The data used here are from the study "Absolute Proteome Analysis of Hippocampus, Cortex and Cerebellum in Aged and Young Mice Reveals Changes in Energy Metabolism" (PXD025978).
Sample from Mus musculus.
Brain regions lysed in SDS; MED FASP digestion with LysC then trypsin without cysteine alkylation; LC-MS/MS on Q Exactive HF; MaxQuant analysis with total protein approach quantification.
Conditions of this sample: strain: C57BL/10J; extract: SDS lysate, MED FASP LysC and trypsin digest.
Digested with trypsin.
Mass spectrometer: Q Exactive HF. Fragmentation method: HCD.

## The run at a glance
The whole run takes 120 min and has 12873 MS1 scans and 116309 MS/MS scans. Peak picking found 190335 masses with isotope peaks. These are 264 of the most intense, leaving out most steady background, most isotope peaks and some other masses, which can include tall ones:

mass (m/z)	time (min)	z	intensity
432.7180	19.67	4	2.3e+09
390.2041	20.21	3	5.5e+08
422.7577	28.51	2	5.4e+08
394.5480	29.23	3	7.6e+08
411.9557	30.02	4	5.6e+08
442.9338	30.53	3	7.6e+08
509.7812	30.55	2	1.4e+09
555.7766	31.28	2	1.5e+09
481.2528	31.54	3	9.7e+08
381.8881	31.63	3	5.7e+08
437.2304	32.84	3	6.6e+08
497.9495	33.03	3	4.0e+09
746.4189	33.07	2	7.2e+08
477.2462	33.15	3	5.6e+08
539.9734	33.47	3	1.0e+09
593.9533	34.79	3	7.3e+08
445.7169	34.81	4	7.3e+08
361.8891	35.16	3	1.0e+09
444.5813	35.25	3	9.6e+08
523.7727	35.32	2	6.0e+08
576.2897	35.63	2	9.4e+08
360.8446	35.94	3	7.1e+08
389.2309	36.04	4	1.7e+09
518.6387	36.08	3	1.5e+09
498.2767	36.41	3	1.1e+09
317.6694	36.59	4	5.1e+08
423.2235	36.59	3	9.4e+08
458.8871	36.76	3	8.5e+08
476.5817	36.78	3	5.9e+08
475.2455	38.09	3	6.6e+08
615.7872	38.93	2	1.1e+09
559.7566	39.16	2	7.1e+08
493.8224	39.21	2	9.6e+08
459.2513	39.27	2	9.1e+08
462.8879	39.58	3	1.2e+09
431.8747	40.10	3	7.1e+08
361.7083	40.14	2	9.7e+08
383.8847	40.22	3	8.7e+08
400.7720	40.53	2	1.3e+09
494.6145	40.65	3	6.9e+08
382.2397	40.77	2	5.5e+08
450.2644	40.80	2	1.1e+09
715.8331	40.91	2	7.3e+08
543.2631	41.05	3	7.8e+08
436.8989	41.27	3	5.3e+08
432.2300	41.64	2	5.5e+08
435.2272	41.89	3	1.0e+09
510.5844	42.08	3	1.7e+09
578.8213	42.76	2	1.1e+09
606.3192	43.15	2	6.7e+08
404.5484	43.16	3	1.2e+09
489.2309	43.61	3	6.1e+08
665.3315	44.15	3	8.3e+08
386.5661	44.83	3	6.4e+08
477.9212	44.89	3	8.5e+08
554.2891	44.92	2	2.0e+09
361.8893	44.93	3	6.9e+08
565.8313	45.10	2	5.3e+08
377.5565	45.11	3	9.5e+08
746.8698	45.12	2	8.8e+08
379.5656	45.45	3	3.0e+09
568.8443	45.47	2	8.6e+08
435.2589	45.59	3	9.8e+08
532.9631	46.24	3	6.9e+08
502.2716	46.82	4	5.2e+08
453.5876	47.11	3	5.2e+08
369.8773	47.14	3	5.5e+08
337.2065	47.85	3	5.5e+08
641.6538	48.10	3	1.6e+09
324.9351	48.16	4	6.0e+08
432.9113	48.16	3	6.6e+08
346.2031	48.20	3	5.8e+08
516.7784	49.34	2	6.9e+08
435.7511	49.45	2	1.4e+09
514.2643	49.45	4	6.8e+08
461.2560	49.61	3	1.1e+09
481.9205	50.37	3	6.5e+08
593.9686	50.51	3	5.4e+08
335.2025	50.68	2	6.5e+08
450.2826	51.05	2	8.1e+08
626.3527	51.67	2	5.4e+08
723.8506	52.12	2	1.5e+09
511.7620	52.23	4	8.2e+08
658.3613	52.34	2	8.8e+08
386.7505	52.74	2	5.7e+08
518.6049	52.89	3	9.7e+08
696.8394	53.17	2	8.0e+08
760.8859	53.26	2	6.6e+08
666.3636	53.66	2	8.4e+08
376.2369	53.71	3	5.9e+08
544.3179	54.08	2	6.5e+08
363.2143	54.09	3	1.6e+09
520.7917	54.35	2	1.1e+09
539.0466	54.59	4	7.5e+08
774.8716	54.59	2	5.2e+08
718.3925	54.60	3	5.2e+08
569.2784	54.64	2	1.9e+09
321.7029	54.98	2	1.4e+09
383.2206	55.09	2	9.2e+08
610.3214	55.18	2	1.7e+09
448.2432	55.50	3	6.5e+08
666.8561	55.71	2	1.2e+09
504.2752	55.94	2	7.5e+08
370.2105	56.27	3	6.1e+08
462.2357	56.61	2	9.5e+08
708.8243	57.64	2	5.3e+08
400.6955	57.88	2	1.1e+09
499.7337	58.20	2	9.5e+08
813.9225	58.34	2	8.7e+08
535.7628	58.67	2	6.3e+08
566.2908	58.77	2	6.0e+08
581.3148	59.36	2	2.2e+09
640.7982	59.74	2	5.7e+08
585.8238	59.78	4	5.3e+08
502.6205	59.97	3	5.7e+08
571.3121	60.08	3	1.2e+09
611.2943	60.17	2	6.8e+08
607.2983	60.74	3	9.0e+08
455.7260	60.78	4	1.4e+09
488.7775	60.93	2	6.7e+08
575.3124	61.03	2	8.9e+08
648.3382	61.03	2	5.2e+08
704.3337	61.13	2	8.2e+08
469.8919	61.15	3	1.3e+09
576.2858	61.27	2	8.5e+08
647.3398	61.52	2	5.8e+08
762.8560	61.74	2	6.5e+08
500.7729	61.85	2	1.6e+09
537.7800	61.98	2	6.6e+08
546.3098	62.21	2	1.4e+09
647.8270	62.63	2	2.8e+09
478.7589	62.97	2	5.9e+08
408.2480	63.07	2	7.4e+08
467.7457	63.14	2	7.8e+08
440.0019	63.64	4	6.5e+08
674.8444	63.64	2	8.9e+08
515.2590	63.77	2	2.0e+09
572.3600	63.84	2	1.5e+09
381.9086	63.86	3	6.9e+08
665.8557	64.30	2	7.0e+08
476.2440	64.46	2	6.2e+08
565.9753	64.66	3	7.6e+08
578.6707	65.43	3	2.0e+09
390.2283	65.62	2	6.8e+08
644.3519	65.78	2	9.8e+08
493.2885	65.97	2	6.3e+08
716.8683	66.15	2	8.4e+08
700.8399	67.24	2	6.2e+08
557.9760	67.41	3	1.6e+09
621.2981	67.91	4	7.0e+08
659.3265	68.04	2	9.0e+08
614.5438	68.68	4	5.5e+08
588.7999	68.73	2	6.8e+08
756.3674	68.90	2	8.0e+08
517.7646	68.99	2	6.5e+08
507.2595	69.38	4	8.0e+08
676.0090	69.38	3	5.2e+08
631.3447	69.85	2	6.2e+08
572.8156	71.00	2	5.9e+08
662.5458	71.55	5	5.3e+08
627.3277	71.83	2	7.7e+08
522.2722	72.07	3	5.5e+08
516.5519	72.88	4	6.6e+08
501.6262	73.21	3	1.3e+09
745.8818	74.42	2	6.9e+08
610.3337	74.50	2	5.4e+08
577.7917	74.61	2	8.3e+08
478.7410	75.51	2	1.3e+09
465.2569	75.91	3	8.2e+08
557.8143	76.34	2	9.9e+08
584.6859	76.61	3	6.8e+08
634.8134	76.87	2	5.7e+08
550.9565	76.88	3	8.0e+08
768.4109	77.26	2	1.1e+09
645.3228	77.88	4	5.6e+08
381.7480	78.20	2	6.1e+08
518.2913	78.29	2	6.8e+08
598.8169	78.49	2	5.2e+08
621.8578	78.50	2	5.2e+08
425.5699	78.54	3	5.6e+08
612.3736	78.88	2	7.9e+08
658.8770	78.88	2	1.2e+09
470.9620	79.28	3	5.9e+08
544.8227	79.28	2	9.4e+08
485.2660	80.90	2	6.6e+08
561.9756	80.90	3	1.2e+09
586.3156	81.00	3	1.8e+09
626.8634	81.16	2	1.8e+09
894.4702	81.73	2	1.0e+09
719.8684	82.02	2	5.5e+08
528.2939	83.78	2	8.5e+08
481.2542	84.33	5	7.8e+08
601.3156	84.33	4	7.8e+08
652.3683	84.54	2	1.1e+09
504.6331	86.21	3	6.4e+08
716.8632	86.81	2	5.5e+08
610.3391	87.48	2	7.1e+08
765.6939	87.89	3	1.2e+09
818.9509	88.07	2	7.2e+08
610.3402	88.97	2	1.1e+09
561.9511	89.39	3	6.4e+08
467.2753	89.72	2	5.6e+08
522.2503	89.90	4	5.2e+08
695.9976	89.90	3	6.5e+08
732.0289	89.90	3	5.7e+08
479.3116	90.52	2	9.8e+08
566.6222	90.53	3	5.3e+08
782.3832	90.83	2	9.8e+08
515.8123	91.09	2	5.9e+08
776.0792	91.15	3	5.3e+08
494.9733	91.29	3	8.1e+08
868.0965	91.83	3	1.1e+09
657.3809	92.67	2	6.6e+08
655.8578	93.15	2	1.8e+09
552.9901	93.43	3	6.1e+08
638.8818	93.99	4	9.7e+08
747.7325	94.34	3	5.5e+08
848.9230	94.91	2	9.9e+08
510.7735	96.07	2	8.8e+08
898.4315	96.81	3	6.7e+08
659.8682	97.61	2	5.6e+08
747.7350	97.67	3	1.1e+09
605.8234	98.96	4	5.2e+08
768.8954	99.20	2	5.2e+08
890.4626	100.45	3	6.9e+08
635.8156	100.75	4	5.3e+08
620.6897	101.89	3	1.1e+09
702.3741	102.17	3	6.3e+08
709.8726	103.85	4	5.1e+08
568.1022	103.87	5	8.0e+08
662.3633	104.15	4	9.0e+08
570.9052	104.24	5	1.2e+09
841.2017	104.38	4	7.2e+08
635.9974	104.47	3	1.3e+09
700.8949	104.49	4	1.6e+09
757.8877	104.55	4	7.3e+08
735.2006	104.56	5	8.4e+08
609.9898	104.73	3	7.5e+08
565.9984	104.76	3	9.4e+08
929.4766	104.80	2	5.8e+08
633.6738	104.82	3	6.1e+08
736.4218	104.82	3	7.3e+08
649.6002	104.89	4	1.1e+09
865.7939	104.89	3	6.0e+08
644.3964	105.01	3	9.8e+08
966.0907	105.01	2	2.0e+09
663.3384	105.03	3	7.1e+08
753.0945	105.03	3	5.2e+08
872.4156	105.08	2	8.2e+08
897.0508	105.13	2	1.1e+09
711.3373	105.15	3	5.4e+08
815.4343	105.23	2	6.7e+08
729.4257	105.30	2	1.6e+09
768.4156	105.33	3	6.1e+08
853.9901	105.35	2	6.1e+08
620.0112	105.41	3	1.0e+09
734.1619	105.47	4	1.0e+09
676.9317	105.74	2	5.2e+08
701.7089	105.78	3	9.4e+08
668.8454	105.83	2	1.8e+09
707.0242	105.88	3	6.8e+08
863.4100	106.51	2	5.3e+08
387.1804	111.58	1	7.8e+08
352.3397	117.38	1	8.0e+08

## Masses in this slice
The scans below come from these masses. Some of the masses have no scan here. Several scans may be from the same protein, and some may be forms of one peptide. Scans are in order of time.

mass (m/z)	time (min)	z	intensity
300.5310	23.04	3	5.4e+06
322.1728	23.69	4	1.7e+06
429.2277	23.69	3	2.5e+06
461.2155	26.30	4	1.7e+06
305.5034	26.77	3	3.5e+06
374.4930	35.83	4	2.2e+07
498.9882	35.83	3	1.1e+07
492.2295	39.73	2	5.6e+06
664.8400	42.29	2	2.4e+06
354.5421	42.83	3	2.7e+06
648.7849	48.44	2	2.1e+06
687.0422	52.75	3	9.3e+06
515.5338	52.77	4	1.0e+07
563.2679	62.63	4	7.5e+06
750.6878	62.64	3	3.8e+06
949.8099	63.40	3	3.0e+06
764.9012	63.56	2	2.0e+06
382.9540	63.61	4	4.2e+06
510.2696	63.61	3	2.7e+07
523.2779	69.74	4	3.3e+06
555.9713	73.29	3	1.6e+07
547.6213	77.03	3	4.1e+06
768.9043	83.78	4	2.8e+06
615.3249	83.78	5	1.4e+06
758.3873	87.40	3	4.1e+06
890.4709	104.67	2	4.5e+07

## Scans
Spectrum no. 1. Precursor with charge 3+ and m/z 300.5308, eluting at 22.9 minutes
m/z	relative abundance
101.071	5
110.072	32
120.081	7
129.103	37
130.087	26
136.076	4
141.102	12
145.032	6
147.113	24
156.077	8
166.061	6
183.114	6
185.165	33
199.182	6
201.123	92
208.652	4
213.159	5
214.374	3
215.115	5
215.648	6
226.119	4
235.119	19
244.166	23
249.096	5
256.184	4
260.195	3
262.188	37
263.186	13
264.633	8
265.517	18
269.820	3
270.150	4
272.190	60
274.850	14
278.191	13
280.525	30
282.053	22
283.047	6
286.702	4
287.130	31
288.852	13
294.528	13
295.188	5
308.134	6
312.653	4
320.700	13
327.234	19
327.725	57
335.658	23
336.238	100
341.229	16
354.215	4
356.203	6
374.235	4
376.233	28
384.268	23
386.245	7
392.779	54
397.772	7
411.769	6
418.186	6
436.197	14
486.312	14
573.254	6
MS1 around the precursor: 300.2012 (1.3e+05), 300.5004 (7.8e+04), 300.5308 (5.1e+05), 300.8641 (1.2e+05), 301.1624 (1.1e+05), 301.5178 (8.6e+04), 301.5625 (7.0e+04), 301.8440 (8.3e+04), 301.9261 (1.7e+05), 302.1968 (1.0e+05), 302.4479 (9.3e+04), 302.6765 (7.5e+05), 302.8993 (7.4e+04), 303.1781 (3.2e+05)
What it could be:
  DLVRRIK (98%)
Protein: Striatin-3 (Strn3, Q9ERG2) (or a close relative)
Fragment annotation:
129.103,y1-H2O
130.087,y1-NH3
147.113,y1
201.123,a2
208.652,y3 2+
260.195,y2
262.188,y6 3+
278.191,y4-NH3 2+
286.702,y4 2+
294.528,prec-H2O 3+
320.700,b5 2+
327.725,y5-NH3 2+
336.238,y5 2+
384.268,y6-NH3 2+
392.779,y6 2+

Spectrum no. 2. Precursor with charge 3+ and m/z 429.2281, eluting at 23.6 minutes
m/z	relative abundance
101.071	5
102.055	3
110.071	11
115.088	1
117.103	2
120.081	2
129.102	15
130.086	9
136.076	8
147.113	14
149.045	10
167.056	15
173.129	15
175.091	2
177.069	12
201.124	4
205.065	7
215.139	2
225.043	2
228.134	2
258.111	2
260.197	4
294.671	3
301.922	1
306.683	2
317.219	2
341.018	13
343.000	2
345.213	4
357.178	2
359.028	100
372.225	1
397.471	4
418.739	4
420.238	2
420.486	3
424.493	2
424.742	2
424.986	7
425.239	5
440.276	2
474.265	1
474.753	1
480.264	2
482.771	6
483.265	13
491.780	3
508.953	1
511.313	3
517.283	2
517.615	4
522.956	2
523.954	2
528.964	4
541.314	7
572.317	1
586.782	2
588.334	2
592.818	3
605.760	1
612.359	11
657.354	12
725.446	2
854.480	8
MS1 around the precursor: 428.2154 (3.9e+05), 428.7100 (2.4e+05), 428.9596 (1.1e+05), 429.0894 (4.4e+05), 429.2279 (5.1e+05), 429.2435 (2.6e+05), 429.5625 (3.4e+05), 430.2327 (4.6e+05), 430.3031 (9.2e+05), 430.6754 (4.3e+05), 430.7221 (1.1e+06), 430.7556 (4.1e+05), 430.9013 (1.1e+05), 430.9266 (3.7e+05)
What it could be:
  TCVQEITAHRK (99%)
Protein: Striatin-3 (Strn3, Q9ERG2) (or a close relative)
Fragment annotation:
101.071,imm Q
102.055,imm E
110.071,imm H
129.102,y1-H2O
130.086,y1-NH3
147.113,y1
177.069,a2
205.065,b2
306.683,y5 2+
357.178,internal VQE
418.739,y7-H2O 2+
440.276,y3
482.771,y8-H2O 2+
483.265,y8-NH3 2+
491.780,y8 2+
511.313,y4
541.314,y9 2+
592.818,y10 2+
612.359,y5
725.446,y6
854.480,y7

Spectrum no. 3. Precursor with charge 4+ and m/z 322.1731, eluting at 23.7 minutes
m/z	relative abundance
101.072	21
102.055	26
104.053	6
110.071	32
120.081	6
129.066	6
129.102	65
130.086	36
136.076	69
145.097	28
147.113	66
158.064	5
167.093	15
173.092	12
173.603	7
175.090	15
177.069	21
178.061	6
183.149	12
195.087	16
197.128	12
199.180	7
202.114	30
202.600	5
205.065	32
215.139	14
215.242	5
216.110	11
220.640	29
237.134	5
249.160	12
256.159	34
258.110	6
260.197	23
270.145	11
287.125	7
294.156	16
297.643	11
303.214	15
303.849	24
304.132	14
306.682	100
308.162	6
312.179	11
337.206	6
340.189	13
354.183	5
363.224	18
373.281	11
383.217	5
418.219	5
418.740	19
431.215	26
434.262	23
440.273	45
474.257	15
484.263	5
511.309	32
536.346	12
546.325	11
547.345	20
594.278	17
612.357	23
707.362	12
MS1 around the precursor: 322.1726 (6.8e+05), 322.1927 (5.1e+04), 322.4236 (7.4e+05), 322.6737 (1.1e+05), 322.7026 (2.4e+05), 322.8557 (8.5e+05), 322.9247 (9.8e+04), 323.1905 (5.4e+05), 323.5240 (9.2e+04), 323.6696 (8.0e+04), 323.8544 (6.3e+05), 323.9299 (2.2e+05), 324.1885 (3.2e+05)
The same neutral mass as scan 2, at another charge and at about the same time. The peaks in common include that scan's b2, y1, y3, y4, y5 and y5 2+.
What it could be:
  TCVQEITAHRK (99%)
Protein: Striatin-3 (Strn3, Q9ERG2) (or a close relative)
Fragment annotation:
101.072,imm Q
102.055,imm E
110.071,imm H
129.102,y1-H2O
130.086,y1-NH3
145.097,internal TA-CO
147.113,y1
173.092,internal TA
177.069,a2
197.128,internal IT-H2O
205.065,b2
215.139,internal IT
220.640,y3 2+
256.159,y4 2+
258.110,internal QE
303.214,y2
304.132,b3
306.682,y5 2+
363.224,y6 2+
418.740,y7-H2O 2+
440.273,y3
511.309,y4
612.357,y5
Apparently also in the isolation window: GHVHYLIK (3+), giving b2 195.087, y2 260.197, b3 294.156, y3 373.281, b4 431.215, y4 536.346, b5 594.278, b6 707.362

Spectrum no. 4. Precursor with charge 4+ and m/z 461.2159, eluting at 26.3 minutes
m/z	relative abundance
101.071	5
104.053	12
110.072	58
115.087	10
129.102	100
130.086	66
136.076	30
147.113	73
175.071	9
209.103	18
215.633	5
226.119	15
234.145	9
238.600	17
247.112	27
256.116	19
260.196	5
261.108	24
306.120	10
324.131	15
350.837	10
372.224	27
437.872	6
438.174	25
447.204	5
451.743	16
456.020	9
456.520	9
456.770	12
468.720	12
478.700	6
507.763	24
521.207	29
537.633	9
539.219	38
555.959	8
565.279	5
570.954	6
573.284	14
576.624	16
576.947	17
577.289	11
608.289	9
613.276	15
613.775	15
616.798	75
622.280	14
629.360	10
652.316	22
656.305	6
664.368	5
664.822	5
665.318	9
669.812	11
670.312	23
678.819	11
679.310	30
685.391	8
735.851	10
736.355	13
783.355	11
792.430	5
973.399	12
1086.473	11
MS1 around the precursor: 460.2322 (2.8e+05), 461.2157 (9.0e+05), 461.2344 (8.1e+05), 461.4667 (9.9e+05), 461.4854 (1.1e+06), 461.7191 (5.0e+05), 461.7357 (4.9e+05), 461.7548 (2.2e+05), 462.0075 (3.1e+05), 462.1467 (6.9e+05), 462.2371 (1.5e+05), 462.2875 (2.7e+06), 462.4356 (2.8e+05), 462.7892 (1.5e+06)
What it could be:
  HAN[+0.9840]NTASMHRAAESCIK (95%)
Protein: Cannabinoid receptor 1 (Cnr1, P47746)
Fragment annotation:
104.053,imm M
110.072,imm H
129.102,y1-H2O
130.086,y1-NH3
147.113,y1
209.103,b2
260.196,y2
261.108,b5-H2O 2+
306.120,b3-H2O
324.131,b3
438.174,b4
507.763,y9 2+
521.207,b5-H2O
539.219,b5
573.284,y10 2+
608.289,y11-NH3 2+
616.798,y11 2+
652.316,y12 2+

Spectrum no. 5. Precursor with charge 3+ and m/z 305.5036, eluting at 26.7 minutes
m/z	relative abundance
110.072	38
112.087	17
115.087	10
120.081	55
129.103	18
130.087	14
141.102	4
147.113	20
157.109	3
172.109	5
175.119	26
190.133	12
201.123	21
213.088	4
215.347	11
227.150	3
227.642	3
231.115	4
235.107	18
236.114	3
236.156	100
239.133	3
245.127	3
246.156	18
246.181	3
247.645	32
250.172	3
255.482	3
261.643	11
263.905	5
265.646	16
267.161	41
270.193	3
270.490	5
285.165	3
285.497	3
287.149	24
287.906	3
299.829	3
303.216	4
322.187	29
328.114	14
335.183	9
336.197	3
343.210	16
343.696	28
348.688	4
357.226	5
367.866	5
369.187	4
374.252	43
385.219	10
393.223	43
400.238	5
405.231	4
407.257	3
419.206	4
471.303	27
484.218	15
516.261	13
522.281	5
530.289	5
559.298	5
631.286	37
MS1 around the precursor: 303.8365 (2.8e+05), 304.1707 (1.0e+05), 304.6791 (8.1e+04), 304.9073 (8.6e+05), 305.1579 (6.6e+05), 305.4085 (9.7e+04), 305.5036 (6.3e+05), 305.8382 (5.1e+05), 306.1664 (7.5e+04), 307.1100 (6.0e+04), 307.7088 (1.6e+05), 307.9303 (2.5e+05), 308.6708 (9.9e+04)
What it could be:
  DLRHAFR (99%)
Protein: Cannabinoid receptor 1 (Cnr1, P47746)
Fragment annotation:
110.072,imm H
112.087,imm R-NH3
120.081,imm F
157.109,y1-H2O
175.119,y1
201.123,a2
261.643,b4 2+
265.646,y4 2+
267.161,y6 3+
299.829,prec-NH3 3+
322.187,y2
335.183,y5-NH3 2+
343.696,y5 2+
357.226,a3
385.219,b3
393.223,y3
400.238,y6 2+
522.281,b4
530.289,y4

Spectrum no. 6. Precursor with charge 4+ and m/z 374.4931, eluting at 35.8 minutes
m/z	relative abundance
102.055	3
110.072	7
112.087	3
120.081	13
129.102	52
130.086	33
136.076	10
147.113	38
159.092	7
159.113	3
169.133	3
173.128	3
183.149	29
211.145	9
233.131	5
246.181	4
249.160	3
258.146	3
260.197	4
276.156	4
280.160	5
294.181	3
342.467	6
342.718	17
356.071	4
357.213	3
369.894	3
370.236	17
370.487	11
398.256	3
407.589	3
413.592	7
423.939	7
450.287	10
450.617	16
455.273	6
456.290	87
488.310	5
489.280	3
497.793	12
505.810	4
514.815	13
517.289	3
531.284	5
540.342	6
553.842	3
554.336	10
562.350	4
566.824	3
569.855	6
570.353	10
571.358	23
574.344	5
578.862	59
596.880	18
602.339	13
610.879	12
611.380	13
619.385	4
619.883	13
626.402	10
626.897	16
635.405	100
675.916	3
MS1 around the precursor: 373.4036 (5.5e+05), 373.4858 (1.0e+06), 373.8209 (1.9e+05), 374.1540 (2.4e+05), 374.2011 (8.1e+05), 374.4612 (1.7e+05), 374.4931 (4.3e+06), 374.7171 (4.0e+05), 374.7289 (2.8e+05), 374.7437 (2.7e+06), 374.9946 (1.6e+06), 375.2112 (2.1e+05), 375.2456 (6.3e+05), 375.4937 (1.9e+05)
What it could be:
  KPLTRLQERLIK (99%)
Protein: Beta-arrestin-1 (Arrb1, Q8BWG8)
Fragment annotation:
102.055,imm E
112.087,imm R-NH3
129.102,y1-H2O
130.086,y1-NH3
147.113,y1
183.149,internal PL-CO
211.145,internal PL
260.197,y2
342.467,y11 4+
370.236,prec-NH3 4+
370.487,prec-NH3 4+ 13C
423.939,y10 3+
450.287,y7 2+
456.290,y11 3+
569.855,y9-H2O 2+
570.353,y9-NH3 2+
578.862,y9 2+
626.402,y10-H2O 2+
626.897,y10-NH3 2+
635.405,y10 2+

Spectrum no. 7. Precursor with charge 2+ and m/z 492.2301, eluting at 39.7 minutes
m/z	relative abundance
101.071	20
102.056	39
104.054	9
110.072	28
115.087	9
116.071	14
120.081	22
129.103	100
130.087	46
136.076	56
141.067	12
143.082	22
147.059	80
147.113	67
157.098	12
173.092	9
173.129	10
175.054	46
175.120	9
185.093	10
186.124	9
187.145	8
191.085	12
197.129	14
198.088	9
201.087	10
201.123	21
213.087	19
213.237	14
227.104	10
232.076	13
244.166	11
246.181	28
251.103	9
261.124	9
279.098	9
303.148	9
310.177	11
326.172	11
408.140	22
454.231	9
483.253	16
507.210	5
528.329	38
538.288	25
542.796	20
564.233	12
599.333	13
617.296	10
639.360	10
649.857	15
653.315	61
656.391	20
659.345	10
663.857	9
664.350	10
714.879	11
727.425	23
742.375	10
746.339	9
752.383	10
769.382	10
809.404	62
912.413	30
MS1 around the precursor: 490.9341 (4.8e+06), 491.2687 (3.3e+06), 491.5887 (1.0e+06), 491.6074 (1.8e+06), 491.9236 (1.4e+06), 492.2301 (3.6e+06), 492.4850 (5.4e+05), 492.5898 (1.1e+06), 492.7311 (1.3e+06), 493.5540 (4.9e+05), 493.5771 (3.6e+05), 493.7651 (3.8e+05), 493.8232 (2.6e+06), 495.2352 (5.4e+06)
What it could be:
  ACGVDYEVK (99%)
Protein: Beta-arrestin-1 (Arrb1, Q8BWG8)
Fragment annotation:
102.056,imm E
129.103,y1-H2O
130.087,y1-NH3
136.076,imm Y
147.059,a2
147.113,y1
175.054,b2
232.076,b3
246.181,y2
408.140,internal DYE
507.210,internal VDYE
538.288,y4
653.315,y5
752.383,y6
809.404,y7
912.413,y8

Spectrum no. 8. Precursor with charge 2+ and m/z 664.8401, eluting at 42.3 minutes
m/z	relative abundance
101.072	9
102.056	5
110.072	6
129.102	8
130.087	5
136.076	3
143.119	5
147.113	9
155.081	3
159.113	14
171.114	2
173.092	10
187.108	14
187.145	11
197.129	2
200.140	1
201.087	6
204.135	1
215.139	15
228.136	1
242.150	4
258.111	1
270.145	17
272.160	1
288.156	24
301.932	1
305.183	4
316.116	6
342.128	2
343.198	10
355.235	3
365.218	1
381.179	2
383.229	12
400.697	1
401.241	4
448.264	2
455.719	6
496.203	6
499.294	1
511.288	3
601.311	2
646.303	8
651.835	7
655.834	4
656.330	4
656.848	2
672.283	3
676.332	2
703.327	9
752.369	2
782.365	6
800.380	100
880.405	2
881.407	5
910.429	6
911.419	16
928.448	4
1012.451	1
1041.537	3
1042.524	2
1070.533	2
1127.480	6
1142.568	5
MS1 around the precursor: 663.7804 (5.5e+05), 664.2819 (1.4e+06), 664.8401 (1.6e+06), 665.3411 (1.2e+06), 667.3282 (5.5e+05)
What it could be:
  SVTLQPGPEDTGK (99%)
Protein: Beta-arrestin-1 (Arrb1, Q8BWG8) (or a close relative)
Fragment annotation:
101.072,imm Q
102.056,imm E
129.102,y1-H2O
130.087,y1-NH3
147.113,y1
155.081,internal PG
159.113,a2
187.108,b2
187.145,internal TL-CO
197.129,internal TL-H2O
204.135,y2
215.139,internal TL
242.150,internal LQ
270.145,b3-H2O
288.156,b3
305.183,y3
342.128,internal PED
343.198,internal TLQ
381.179,internal PGPE
383.229,b4-H2O
400.697,y8 2+
401.241,b4
455.719,y9-H2O 2+
496.203,internal PGPED
511.288,b5-H2O
646.303,y6
655.834,prec-H2O 2+
656.330,prec-NH3 2+
703.327,y7
782.365,y8-H2O
800.380,y8
910.429,y9-H2O
911.419,y9-NH3
928.448,y9
1142.568,y11

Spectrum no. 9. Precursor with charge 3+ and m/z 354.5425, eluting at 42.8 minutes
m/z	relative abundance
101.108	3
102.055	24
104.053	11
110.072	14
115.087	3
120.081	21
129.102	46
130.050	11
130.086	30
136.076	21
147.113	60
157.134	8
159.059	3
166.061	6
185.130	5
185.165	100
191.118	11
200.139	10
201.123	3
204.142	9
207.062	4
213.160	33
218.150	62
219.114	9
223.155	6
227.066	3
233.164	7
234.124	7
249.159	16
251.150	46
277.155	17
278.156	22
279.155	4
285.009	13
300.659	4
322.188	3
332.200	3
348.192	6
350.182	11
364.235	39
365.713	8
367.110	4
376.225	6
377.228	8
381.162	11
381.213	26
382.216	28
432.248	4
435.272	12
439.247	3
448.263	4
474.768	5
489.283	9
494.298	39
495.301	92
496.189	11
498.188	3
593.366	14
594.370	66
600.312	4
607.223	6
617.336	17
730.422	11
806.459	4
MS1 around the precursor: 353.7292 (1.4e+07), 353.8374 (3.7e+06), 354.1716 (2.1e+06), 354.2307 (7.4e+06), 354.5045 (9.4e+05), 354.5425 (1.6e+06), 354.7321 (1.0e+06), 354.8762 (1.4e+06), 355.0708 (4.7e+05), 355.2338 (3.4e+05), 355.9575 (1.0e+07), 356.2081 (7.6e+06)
What it could be:
  IAFLQGERK (99%)
Protein: Striatin-3 (Strn3, Q9ERG2) (or a close relative)
Fragment annotation:
101.108,imm K
102.055,imm E
120.081,imm F
129.102,y1-H2O
130.086,y1-NH3
147.113,y1
157.134,a2
185.130,b2
300.659,y5-NH3 2+
332.200,b3
365.713,y6 2+
439.247,y7 2+
474.768,y8 2+
489.283,y4
600.312,y5-NH3
617.336,y5
730.422,y6

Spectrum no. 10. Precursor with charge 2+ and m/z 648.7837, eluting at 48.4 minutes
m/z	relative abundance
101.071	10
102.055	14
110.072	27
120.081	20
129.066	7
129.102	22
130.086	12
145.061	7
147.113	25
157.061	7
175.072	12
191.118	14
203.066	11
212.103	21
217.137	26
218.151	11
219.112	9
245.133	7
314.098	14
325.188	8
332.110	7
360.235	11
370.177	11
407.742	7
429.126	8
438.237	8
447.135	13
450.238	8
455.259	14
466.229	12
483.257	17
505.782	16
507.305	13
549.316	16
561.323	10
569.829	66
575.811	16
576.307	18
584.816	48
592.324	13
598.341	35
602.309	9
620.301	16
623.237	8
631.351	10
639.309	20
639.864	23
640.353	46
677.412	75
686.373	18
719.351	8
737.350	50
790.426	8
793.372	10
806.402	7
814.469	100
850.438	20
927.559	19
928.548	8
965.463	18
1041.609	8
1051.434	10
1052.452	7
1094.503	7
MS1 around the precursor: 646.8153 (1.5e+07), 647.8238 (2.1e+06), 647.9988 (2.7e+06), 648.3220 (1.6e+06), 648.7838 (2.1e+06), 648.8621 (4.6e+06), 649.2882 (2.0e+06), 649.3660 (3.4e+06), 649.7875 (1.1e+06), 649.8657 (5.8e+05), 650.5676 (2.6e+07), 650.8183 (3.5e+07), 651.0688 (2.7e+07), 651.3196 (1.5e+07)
What it could be:
  N[+0.9840]SEDLSAETMAK (98%)
Protein: Protein phosphatase methylesterase 1 (Ppme1, Q8BVQ5)
Fragment annotation:
102.055,imm E
129.102,y1-H2O
130.086,y1-NH3
147.113,y1
175.072,a2
203.066,b2
218.151,y2
314.098,b3-H2O
332.110,b3
429.126,b4-H2O
447.135,b4
450.238,y4
737.350,y7
850.438,y8
965.463,y9
1094.503,y10

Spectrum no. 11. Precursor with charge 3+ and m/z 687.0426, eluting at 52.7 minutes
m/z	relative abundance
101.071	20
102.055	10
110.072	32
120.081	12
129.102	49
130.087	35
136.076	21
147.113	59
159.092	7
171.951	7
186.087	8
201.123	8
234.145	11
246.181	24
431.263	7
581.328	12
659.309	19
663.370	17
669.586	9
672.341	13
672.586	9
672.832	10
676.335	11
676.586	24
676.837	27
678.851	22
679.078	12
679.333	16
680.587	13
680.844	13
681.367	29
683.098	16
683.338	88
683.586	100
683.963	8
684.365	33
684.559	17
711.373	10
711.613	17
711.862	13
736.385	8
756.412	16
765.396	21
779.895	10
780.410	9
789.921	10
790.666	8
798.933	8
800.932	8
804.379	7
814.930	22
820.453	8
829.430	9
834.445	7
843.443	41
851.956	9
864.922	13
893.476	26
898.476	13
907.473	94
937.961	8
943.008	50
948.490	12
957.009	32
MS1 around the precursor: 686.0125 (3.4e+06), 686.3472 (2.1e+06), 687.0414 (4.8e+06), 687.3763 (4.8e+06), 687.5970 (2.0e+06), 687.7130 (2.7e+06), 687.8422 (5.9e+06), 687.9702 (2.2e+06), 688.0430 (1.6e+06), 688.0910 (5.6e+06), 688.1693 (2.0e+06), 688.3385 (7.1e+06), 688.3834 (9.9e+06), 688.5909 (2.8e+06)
What it could be:
  SGQIRNLESARVSMVGQVK (90%)
Protein: Protein phosphatase methylesterase 1 (Ppme1, Q8BVQ5)
Fragment annotation:
101.071,imm Q
102.055,imm E
129.102,y1-H2O
130.087,y1-NH3
147.113,y1
246.181,y2
431.263,y4
581.328,y11 2+
681.367,prec-NH3 3+
765.396,b14 2+
814.930,b15 2+
834.445,b16-H2O 2+
843.443,b16 2+
898.476,b8
907.473,b17 2+
948.490,b18-NH3 2+
957.009,b18 2+

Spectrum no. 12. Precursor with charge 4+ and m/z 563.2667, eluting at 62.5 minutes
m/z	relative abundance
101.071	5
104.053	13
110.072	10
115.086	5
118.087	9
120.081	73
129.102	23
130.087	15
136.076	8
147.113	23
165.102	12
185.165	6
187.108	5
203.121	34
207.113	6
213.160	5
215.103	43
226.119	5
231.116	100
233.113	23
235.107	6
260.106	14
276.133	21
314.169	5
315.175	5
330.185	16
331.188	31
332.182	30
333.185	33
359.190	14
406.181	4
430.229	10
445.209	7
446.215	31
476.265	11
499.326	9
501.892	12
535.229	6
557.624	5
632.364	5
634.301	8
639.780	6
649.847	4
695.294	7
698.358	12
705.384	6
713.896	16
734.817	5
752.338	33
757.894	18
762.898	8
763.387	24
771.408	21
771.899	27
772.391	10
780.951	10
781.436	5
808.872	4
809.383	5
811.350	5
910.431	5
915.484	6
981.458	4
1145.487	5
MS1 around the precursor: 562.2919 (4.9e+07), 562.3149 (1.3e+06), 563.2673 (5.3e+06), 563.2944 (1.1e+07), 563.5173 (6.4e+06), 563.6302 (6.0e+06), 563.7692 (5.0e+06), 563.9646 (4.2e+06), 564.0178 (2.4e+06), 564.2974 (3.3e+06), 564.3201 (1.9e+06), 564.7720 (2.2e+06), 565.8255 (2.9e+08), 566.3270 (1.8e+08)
What it could be:
  FQMQVLPQCGHAVHEDAPDK (99%)
Protein: Protein phosphatase methylesterase 1 (Ppme1, Q8BVQ5)
Fragment annotation:
101.071,imm Q
104.053,imm M
110.072,imm H
120.081,imm F
129.102,y1-H2O
130.087,y1-NH3
147.113,y1
276.133,b2
359.190,y3
406.181,y7 2+
430.229,y4
501.892,y14 3+
535.229,b4
634.301,b5
639.780,y12 2+
695.294,y13-NH3 2+
752.338,y14 2+
808.872,y15 2+
811.350,y7
910.431,y8
981.458,y9

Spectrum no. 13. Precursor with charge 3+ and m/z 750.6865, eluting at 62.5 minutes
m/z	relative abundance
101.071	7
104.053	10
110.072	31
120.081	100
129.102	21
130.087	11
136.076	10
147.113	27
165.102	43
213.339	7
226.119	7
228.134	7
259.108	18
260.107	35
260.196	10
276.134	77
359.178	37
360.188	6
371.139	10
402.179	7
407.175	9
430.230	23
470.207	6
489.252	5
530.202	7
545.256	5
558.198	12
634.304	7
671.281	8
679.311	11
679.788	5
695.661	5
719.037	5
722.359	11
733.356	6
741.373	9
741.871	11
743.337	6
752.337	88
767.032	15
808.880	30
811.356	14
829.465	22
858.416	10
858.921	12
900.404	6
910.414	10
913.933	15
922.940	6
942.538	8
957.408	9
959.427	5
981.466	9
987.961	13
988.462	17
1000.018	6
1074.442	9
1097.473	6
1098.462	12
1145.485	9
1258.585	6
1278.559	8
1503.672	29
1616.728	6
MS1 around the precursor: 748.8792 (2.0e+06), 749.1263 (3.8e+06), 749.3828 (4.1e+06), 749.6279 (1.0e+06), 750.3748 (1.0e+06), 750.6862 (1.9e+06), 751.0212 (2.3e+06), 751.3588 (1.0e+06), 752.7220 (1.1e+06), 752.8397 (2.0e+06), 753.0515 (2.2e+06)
Same neutral mass as scan 12, at another charge and at about the same time. The peaks in common include that scan's b2, b5, y1, y4, y7, y9, y14 2+ and y15 2+.
What it could be:
  FQMQVLPQCGHAVHEDAPDK (99%)
Protein: Protein phosphatase methylesterase 1 (Ppme1, Q8BVQ5)
Fragment annotation:
101.071,imm Q
104.053,imm M
110.072,imm H
120.081,imm F
129.102,y1-H2O
130.087,y1-NH3
147.113,y1
226.119,internal PQ
228.134,internal QV
259.108,b2-NH3
260.107,internal QM
276.134,b2
359.178,internal MQV
407.175,b3
430.230,y4
545.256,y5
634.304,b5
743.337,y14-H2O 2+
752.337,y14 2+
808.880,y15 2+
811.356,y7
858.416,y16 2+
858.921,y16 2+ 13C
913.933,y17-NH3 2+
981.466,y9
987.961,y18 2+
988.462,y18 2+ 13C
1278.559,y12
1503.672,y14

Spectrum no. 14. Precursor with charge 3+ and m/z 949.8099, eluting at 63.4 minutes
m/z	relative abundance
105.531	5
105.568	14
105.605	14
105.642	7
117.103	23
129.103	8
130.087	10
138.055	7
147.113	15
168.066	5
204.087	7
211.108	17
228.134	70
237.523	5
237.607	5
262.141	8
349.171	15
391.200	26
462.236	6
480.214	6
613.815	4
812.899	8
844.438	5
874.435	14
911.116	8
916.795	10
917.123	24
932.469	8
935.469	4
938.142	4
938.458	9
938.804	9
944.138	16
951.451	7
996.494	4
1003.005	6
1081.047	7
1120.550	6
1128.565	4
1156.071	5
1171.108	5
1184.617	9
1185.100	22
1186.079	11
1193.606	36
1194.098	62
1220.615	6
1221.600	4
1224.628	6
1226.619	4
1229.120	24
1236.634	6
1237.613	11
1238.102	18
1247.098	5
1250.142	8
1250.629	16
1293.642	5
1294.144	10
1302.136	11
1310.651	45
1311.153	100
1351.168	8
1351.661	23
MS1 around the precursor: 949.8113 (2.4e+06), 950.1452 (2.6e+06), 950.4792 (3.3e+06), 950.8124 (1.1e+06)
What it could be:
  VQYAPERPGPQPTAETTRQFLMSDK (90%)
Protein: Beta-arrestin-1 (Arrb1, Q8BWG8)
Fragment annotation:
129.103,y1-H2O
130.087,y1-NH3
147.113,y1
211.108,b2-NH3
228.134,b2
262.141,y2
349.171,y3
391.200,b3
462.236,b4
480.214,y4
613.815,y10 2+
812.899,y14 2+
844.438,b7
944.138,prec-NH3 3+
1184.617,b21 2+
1185.100,y21-NH3 2+
1193.606,y21 2+
1194.098,y21 2+ 13C
1220.615,y22-NH3 2+
1226.619,y10
1229.120,y22 2+
1250.142,b22 2+
1293.642,b23 2+
1294.144,b23 2+ 13C
1302.136,y23-NH3 2+
1310.651,y23 2+
1311.153,y23 2+ 13C
1351.168,b24 2+
1351.661,b24 2+ 13C

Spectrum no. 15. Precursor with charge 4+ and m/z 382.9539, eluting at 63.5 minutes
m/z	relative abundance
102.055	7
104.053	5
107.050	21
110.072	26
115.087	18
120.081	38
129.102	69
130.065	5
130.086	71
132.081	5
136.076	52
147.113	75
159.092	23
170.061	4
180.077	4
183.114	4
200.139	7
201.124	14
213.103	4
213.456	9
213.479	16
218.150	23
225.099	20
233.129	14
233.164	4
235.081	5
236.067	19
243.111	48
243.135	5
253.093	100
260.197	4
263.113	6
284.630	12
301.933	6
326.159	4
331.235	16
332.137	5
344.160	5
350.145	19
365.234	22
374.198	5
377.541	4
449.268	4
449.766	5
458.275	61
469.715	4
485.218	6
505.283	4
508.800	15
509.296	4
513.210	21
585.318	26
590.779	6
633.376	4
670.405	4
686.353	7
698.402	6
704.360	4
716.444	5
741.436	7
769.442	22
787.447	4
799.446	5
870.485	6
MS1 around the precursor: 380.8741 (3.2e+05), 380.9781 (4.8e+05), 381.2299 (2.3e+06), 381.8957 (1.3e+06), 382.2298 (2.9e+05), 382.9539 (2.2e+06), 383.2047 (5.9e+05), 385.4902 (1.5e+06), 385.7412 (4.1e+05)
What it could be:
  DHPYTWRIELAK (99%)
Protein: Protein phosphatase methylesterase 1 (Ppme1, Q8BVQ5)
Fragment annotation:
102.055,imm E
110.072,imm H
129.102,y1-H2O
130.086,y1-NH3
136.076,imm Y
147.113,y1
159.092,imm W
200.139,y2-H2O
201.124,y2-NH3
218.150,y2
225.099,a2
235.081,b2-H2O
243.135,internal IE
253.093,b2
331.235,y3
332.137,b3-H2O
350.145,b3
365.234,y6 2+
449.268,y7-H2O 2+
458.275,y7 2+
469.715,b7-H2O 2+
485.218,a4
508.800,y8 2+
513.210,b4
585.318,internal WRIE
590.779,b9-H2O 2+

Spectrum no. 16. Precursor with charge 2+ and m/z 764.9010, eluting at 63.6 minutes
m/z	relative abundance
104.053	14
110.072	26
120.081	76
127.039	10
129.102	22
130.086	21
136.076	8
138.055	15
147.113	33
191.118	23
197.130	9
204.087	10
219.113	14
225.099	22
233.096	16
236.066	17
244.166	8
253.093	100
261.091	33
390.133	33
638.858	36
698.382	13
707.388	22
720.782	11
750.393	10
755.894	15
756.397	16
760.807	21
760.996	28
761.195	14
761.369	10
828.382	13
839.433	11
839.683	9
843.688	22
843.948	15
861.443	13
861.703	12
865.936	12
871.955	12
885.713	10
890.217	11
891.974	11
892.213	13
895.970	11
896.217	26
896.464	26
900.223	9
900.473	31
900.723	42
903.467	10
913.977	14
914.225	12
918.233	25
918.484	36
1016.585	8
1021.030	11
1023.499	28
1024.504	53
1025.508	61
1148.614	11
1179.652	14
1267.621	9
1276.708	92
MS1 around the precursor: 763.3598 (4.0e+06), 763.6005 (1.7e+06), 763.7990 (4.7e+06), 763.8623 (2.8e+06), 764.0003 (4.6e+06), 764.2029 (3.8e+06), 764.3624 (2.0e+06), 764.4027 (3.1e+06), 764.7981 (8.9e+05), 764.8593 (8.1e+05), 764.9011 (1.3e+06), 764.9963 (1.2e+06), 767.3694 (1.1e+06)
What it could be:
  DHPYTWRIELAK (90%)
Protein: Protein phosphatase methylesterase 1 (Ppme1, Q8BVQ5)
Fragment annotation:
110.072,imm H
129.102,y1-H2O
130.086,y1-NH3
136.076,imm Y
147.113,y1
225.099,a2
253.093,b2
638.858,y10 2+
698.382,y11-H2O 2+
707.388,y11 2+
755.894,prec-H2O 2+
756.397,prec-H2O 2+ 13C
1016.585,y8
1179.652,y9
1276.708,y10

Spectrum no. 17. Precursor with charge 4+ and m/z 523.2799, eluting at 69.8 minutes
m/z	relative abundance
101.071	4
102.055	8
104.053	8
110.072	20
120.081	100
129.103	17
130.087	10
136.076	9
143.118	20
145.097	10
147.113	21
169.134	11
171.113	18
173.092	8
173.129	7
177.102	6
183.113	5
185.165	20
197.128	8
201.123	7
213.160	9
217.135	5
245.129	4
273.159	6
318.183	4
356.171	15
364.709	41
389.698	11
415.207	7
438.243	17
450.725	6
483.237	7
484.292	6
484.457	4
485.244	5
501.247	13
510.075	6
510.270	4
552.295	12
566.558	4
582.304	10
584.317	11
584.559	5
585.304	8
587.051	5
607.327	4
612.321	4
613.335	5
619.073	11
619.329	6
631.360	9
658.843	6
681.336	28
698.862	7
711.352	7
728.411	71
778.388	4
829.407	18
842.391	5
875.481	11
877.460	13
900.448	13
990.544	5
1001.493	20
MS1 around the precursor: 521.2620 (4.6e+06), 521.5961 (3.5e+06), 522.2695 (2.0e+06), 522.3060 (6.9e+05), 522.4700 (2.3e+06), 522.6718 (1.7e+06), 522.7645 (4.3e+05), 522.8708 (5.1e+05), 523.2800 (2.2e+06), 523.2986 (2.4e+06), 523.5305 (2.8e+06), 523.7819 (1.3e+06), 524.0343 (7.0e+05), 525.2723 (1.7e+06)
What it could be:
  AFHPVEPVLVTASEDHTLK (99%)
Protein: Striatin-3 (Strn3, Q9ERG2)
Fragment annotation:
102.055,imm E
110.072,imm H
120.081,imm F
129.103,y1-H2O
130.087,y1-NH3
145.097,internal TA-CO
147.113,y1
169.134,internal PV-CO
173.092,internal TA
173.129,internal VT-CO
183.113,internal VT-H2O
185.165,internal VL-CO
197.128,internal PV
201.123,internal VT
213.160,internal VL
356.171,b3
389.698,b7 2+
415.207,y7 2+
438.243,y12 3+
450.725,y8 2+
501.247,y9 2+
552.295,b5
607.327,y11 2+
613.335,y5
681.336,b6
778.388,b7
829.407,y7
877.460,b8
900.448,y8
990.544,b9
1001.493,y9

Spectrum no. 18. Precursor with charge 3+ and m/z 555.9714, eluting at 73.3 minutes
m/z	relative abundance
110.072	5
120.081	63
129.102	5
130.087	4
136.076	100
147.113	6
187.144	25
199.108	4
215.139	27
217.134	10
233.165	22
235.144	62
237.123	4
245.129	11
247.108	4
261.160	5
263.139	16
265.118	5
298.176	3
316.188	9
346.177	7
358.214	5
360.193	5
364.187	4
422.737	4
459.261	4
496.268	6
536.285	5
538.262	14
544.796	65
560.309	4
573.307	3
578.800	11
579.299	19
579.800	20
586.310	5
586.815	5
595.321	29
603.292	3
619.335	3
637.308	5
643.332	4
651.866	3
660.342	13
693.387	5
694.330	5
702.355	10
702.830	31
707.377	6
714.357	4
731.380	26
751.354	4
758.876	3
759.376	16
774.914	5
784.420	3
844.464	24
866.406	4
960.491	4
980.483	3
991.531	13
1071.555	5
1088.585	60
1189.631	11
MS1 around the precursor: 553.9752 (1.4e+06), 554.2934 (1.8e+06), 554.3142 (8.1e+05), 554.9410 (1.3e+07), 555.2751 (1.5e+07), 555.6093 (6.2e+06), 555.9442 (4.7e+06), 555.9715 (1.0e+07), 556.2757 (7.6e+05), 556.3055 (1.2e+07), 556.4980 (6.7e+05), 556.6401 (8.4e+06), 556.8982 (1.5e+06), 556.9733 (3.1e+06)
What it could be:
  VYTLTPFLANNREK (99%)
Protein: Beta-arrestin-1 (Arrb1, Q8BWG8)
Fragment annotation:
120.081,imm F
129.102,y1-H2O
130.087,y1-NH3
136.076,imm Y
147.113,y1
187.144,internal TL-CO
199.108,internal TP
215.139,internal TL
233.165,internal FL-CO
235.144,a2
237.123,internal YT-CO
245.129,b2-H2O
247.108,internal YT-H2O
261.160,internal FL
263.139,b2
265.118,internal YT
298.176,internal TLT-H2O
316.188,internal TLT
346.177,b3-H2O
358.214,internal PFL
364.187,b3
422.737,y7 2+
459.261,b4-H2O
496.268,y8 2+
536.285,y9-NH3 2+
544.796,y9 2+
560.309,b5-H2O
586.310,y10-H2O 2+
586.815,y10-H2O 2+ 13C
595.321,y10 2+
651.866,y11 2+
660.342,y5
693.387,y12-H2O 2+
714.357,y6-NH3
731.380,y6
774.914,y13-H2O 2+
844.464,y7
991.531,y8
1071.555,y9-NH3
1088.585,y9
1189.631,y10

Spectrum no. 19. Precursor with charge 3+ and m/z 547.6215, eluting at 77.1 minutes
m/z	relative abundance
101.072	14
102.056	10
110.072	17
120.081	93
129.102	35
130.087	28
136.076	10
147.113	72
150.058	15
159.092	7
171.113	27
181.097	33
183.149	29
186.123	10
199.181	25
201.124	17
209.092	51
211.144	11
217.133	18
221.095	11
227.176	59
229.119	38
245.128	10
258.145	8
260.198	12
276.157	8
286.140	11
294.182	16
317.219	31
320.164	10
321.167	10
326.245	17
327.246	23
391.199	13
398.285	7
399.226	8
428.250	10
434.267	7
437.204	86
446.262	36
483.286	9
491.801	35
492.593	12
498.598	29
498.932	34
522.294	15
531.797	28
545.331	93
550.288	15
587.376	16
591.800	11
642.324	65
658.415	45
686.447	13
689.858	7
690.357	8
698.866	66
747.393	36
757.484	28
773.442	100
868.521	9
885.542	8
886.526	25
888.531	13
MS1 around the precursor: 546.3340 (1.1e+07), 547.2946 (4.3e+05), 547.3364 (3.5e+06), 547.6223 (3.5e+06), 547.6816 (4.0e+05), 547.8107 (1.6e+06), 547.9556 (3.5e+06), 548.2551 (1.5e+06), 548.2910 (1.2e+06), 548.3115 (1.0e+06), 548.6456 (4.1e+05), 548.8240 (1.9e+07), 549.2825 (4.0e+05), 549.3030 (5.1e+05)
What it could be:
  FPLTSFRGSPFQEK (90%)
Protein: Cannabinoid receptor 1 (Cnr1, P47746)
Fragment annotation:
101.072,imm Q
102.056,imm E
120.081,imm F
129.102,y1-H2O
130.087,y1-NH3
147.113,y1
217.133,a2
245.128,b2
258.145,y2-H2O
276.157,y2
399.226,internal PLTS
498.598,y13 3+
498.932,y13 3+ 13C
591.800,y10 2+
642.324,y11 2+
689.858,y12-H2O 2+
690.357,y12-NH3 2+
698.866,y12 2+
747.393,y13 2+

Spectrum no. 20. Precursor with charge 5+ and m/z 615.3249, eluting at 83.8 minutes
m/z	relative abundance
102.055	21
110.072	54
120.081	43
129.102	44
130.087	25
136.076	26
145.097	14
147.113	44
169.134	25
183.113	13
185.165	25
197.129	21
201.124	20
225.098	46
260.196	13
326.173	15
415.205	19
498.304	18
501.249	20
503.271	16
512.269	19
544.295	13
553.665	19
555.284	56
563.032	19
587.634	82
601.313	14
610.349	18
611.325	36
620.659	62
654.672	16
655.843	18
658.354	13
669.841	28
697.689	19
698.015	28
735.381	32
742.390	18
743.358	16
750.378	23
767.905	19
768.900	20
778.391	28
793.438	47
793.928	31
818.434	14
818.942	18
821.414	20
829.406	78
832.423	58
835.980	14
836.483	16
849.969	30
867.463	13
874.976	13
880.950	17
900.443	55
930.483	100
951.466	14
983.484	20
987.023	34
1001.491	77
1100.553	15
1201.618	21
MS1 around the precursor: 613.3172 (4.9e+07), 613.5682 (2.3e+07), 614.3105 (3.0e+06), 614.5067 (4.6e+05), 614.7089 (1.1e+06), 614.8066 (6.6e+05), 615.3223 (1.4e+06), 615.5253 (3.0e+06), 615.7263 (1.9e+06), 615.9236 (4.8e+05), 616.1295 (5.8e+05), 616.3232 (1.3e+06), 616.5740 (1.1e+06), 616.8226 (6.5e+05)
Compared with scan 17, the neutral mass is about 982.50 Da heavier. Recurring here: that scan's y1, y7, y7 2+, y8, y9 and y9 2+. Shifted by that mass, divided by the ion's charge: that scan's b7 2+ to 880.950 (b16 2+ here).
What it could be:
  SHFDGVRALAFHPVEPVLVTASEDHTLK (99%)
Protein: Striatin-3 (Strn3, Q9ERG2)
Fragment annotation:
102.055,imm E
110.072,imm H
120.081,imm F
129.102,y1-H2O
130.087,y1-NH3
147.113,y1
169.134,internal PV-CO
183.113,internal VT-H2O
197.129,internal PV
201.124,internal VT
225.098,b2
260.196,y2
326.173,internal PVE
415.205,y7 2+
498.304,y4
501.249,y9 2+
512.269,b14 3+
555.284,b15 3+
587.634,b16 3+
601.313,b11 2+
620.659,b17 3+
658.354,b18 3+
669.841,b12 2+
767.905,b14 2+
768.900,prec 4+
829.406,y7
832.423,b15 2+
880.950,b16 2+
900.443,y8
930.483,b17 2+
983.484,y9-H2O
987.023,b18 2+
1001.491,y9
1100.553,y10
1201.618,b11

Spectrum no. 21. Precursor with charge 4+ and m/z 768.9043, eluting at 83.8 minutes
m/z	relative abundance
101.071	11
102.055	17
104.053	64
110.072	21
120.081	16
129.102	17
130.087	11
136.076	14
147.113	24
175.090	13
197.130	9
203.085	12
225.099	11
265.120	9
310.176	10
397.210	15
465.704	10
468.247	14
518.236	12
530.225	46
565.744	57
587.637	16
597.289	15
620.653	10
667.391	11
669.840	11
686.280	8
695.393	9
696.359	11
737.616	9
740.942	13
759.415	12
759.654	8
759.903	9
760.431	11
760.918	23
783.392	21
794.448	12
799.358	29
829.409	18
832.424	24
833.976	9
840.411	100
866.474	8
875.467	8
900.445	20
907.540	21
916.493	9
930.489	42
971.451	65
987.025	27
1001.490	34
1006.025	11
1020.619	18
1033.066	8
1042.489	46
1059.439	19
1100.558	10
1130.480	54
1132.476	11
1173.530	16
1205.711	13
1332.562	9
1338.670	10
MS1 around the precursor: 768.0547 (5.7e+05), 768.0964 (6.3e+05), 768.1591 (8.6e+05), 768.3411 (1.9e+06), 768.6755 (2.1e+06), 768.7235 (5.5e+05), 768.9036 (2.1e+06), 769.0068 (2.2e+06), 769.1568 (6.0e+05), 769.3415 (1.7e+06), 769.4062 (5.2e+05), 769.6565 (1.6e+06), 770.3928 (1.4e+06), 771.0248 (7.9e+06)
The same neutral mass as scan 20, at another charge and at about the same time. Shared peaks include that scan's b17 2+, b17 3+, b18 2+, y1, y7, y8, y9 and y10.
What it could be:
  SHFDGVRALAFHPVEPVLVTASEDHTLK (90%)
Protein: Striatin-3 (Strn3, Q9ERG2)
Fragment annotation:
102.055,imm E
110.072,imm H
120.081,imm F
129.102,y1-H2O
130.087,y1-NH3
147.113,y1
225.099,b2
587.637,b16 3+
620.653,b17 3+
669.840,b12 2+
829.409,y7
832.424,b15 2+
900.445,y8
930.489,b17 2+
987.025,b18 2+
1001.490,y9
1100.558,y10
1338.670,b12
Apparently also in the isolation window: ASSHSTDLMEAMAMGSVEASYK (3+), giving y2 310.176, y3 397.210, y4 468.247, y5 597.289, b7 686.280, y6 696.359, y7 783.392, b8 799.358, y8 840.411, y9 971.451, y10 1042.489, b10 1059.439, b11 1130.480, y11 1173.530, b13 1332.562

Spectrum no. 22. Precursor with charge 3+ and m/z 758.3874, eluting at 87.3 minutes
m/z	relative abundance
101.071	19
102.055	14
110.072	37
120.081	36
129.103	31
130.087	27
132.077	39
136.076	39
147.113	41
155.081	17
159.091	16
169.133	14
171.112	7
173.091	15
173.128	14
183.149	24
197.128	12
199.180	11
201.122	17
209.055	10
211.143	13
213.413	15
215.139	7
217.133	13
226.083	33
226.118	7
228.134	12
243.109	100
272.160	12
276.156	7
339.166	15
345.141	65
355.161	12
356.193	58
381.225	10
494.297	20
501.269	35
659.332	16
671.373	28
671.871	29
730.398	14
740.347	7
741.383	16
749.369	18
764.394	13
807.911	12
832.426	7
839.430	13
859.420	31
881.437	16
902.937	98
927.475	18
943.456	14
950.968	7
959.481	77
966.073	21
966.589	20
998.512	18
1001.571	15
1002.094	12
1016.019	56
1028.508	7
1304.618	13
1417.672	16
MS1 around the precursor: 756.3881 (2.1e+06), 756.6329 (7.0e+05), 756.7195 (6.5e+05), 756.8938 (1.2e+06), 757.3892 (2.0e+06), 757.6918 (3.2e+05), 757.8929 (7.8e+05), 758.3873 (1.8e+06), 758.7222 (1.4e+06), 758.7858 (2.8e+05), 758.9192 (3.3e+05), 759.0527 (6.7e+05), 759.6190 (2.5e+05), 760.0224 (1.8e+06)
What it could be:
  NQLLSCSADGTIRLWNPQEK (99%)
Protein: Striatin-3 (Strn3, Q9ERG2)
Fragment annotation:
101.071,imm Q
102.055,imm E
129.103,y1-H2O
130.087,y1-NH3
147.113,y1
159.091,imm W
173.128,internal LS-CO
197.128,internal TI-H2O
201.122,internal LS
215.139,internal TI
226.083,b2-NH3
226.118,internal PQ
243.109,b2
272.160,internal GTI
276.156,y2
339.166,b3-NH3
345.141,internal ADGT
355.161,internal PQE
356.193,b3
501.269,y4
671.373,y11 2+
671.871,y11 2+ 13C
764.394,y13 2+
807.911,y14 2+
859.420,y15 2+
902.937,y16 2+
950.968,y17-NH3 2+
959.481,y17 2+
1016.019,y18 2+

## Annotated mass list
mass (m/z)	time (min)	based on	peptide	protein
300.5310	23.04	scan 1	DLVRRIK	Strn3 (or a close relative)
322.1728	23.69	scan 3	TCVQEITAHRK	Strn3 (or a close relative)
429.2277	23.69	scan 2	TCVQEITAHRK	Strn3 (or a close relative)
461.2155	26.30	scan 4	HAN[+0.9840]NTASMHRAAESCIK	Cnr1
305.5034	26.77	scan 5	DLRHAFR	Cnr1
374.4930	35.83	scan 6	KPLTRLQERLIK	Arrb1
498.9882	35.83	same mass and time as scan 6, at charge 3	KPLTRLQERLIK	Arrb1
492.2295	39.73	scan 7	ACGVDYEVK	Arrb1
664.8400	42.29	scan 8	SVTLQPGPEDTGK	Arrb1 (or a close relative)
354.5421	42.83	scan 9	IAFLQGERK	Strn3 (or a close relative)
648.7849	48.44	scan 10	N[+0.9840]SEDLSAETMAK	Ppme1
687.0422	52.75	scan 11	SGQIRNLESARVSMVGQVK	Ppme1
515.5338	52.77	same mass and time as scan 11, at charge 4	SGQIRNLESARVSMVGQVK	Ppme1
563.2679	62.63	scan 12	FQMQVLPQCGHAVHEDAPDK	Ppme1
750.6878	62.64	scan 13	FQMQVLPQCGHAVHEDAPDK	Ppme1
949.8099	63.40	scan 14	VQYAPERPGPQPTAETTRQFLMSDK	Arrb1
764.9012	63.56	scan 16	DHPYTWRIELAK	Ppme1
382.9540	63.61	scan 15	DHPYTWRIELAK	Ppme1
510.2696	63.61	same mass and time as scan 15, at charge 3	DHPYTWRIELAK	Ppme1
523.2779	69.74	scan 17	AFHPVEPVLVTASEDHTLK	Strn3
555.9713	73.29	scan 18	VYTLTPFLANNREK	Arrb1
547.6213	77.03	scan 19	FPLTSFRGSPFQEK	Cnr1
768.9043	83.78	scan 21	SHFDGVRALAFHPVEPVLVTASEDHTLK	Strn3
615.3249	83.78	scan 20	SHFDGVRALAFHPVEPVLVTASEDHTLK	Strn3
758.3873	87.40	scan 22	NQLLSCSADGTIRLWNPQEK	Strn3
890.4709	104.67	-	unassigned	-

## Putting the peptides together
- Scans 1, 2, 3, 9, 17, 20, 21 and 22: 6 peptides of Striatin-3 (Strn3, Q9ERG2). These scans cover residues 97-105, 113-119, 477-504, 598-617 and 755-765 of its 796 residues. 3 of the peptides could also come from a close relative.
- Scans 4, 5 and 19: 3 peptides of Cannabinoid receptor 1 (Cnr1, P47746). These scans cover residues 48-61, 404-410 and 436-452 of its 473 residues.
- Scans 6, 7, 8, 14 and 18: 5 peptides of Beta-arrestin-1 (Arrb1, Q8BWG8). These scans cover residues 95-106, 126-147, 171-195 and 271-284 of its 418 residues. 1 of the peptides could also come from a close relative.
- Scans 10, 11, 12, 13, 15 and 16: 4 peptides of Protein phosphatase methylesterase 1 (Ppme1, Q8BVQ5). These scans cover residues 122-133, 218-236, 282-293 and 339-358 of its 386 residues.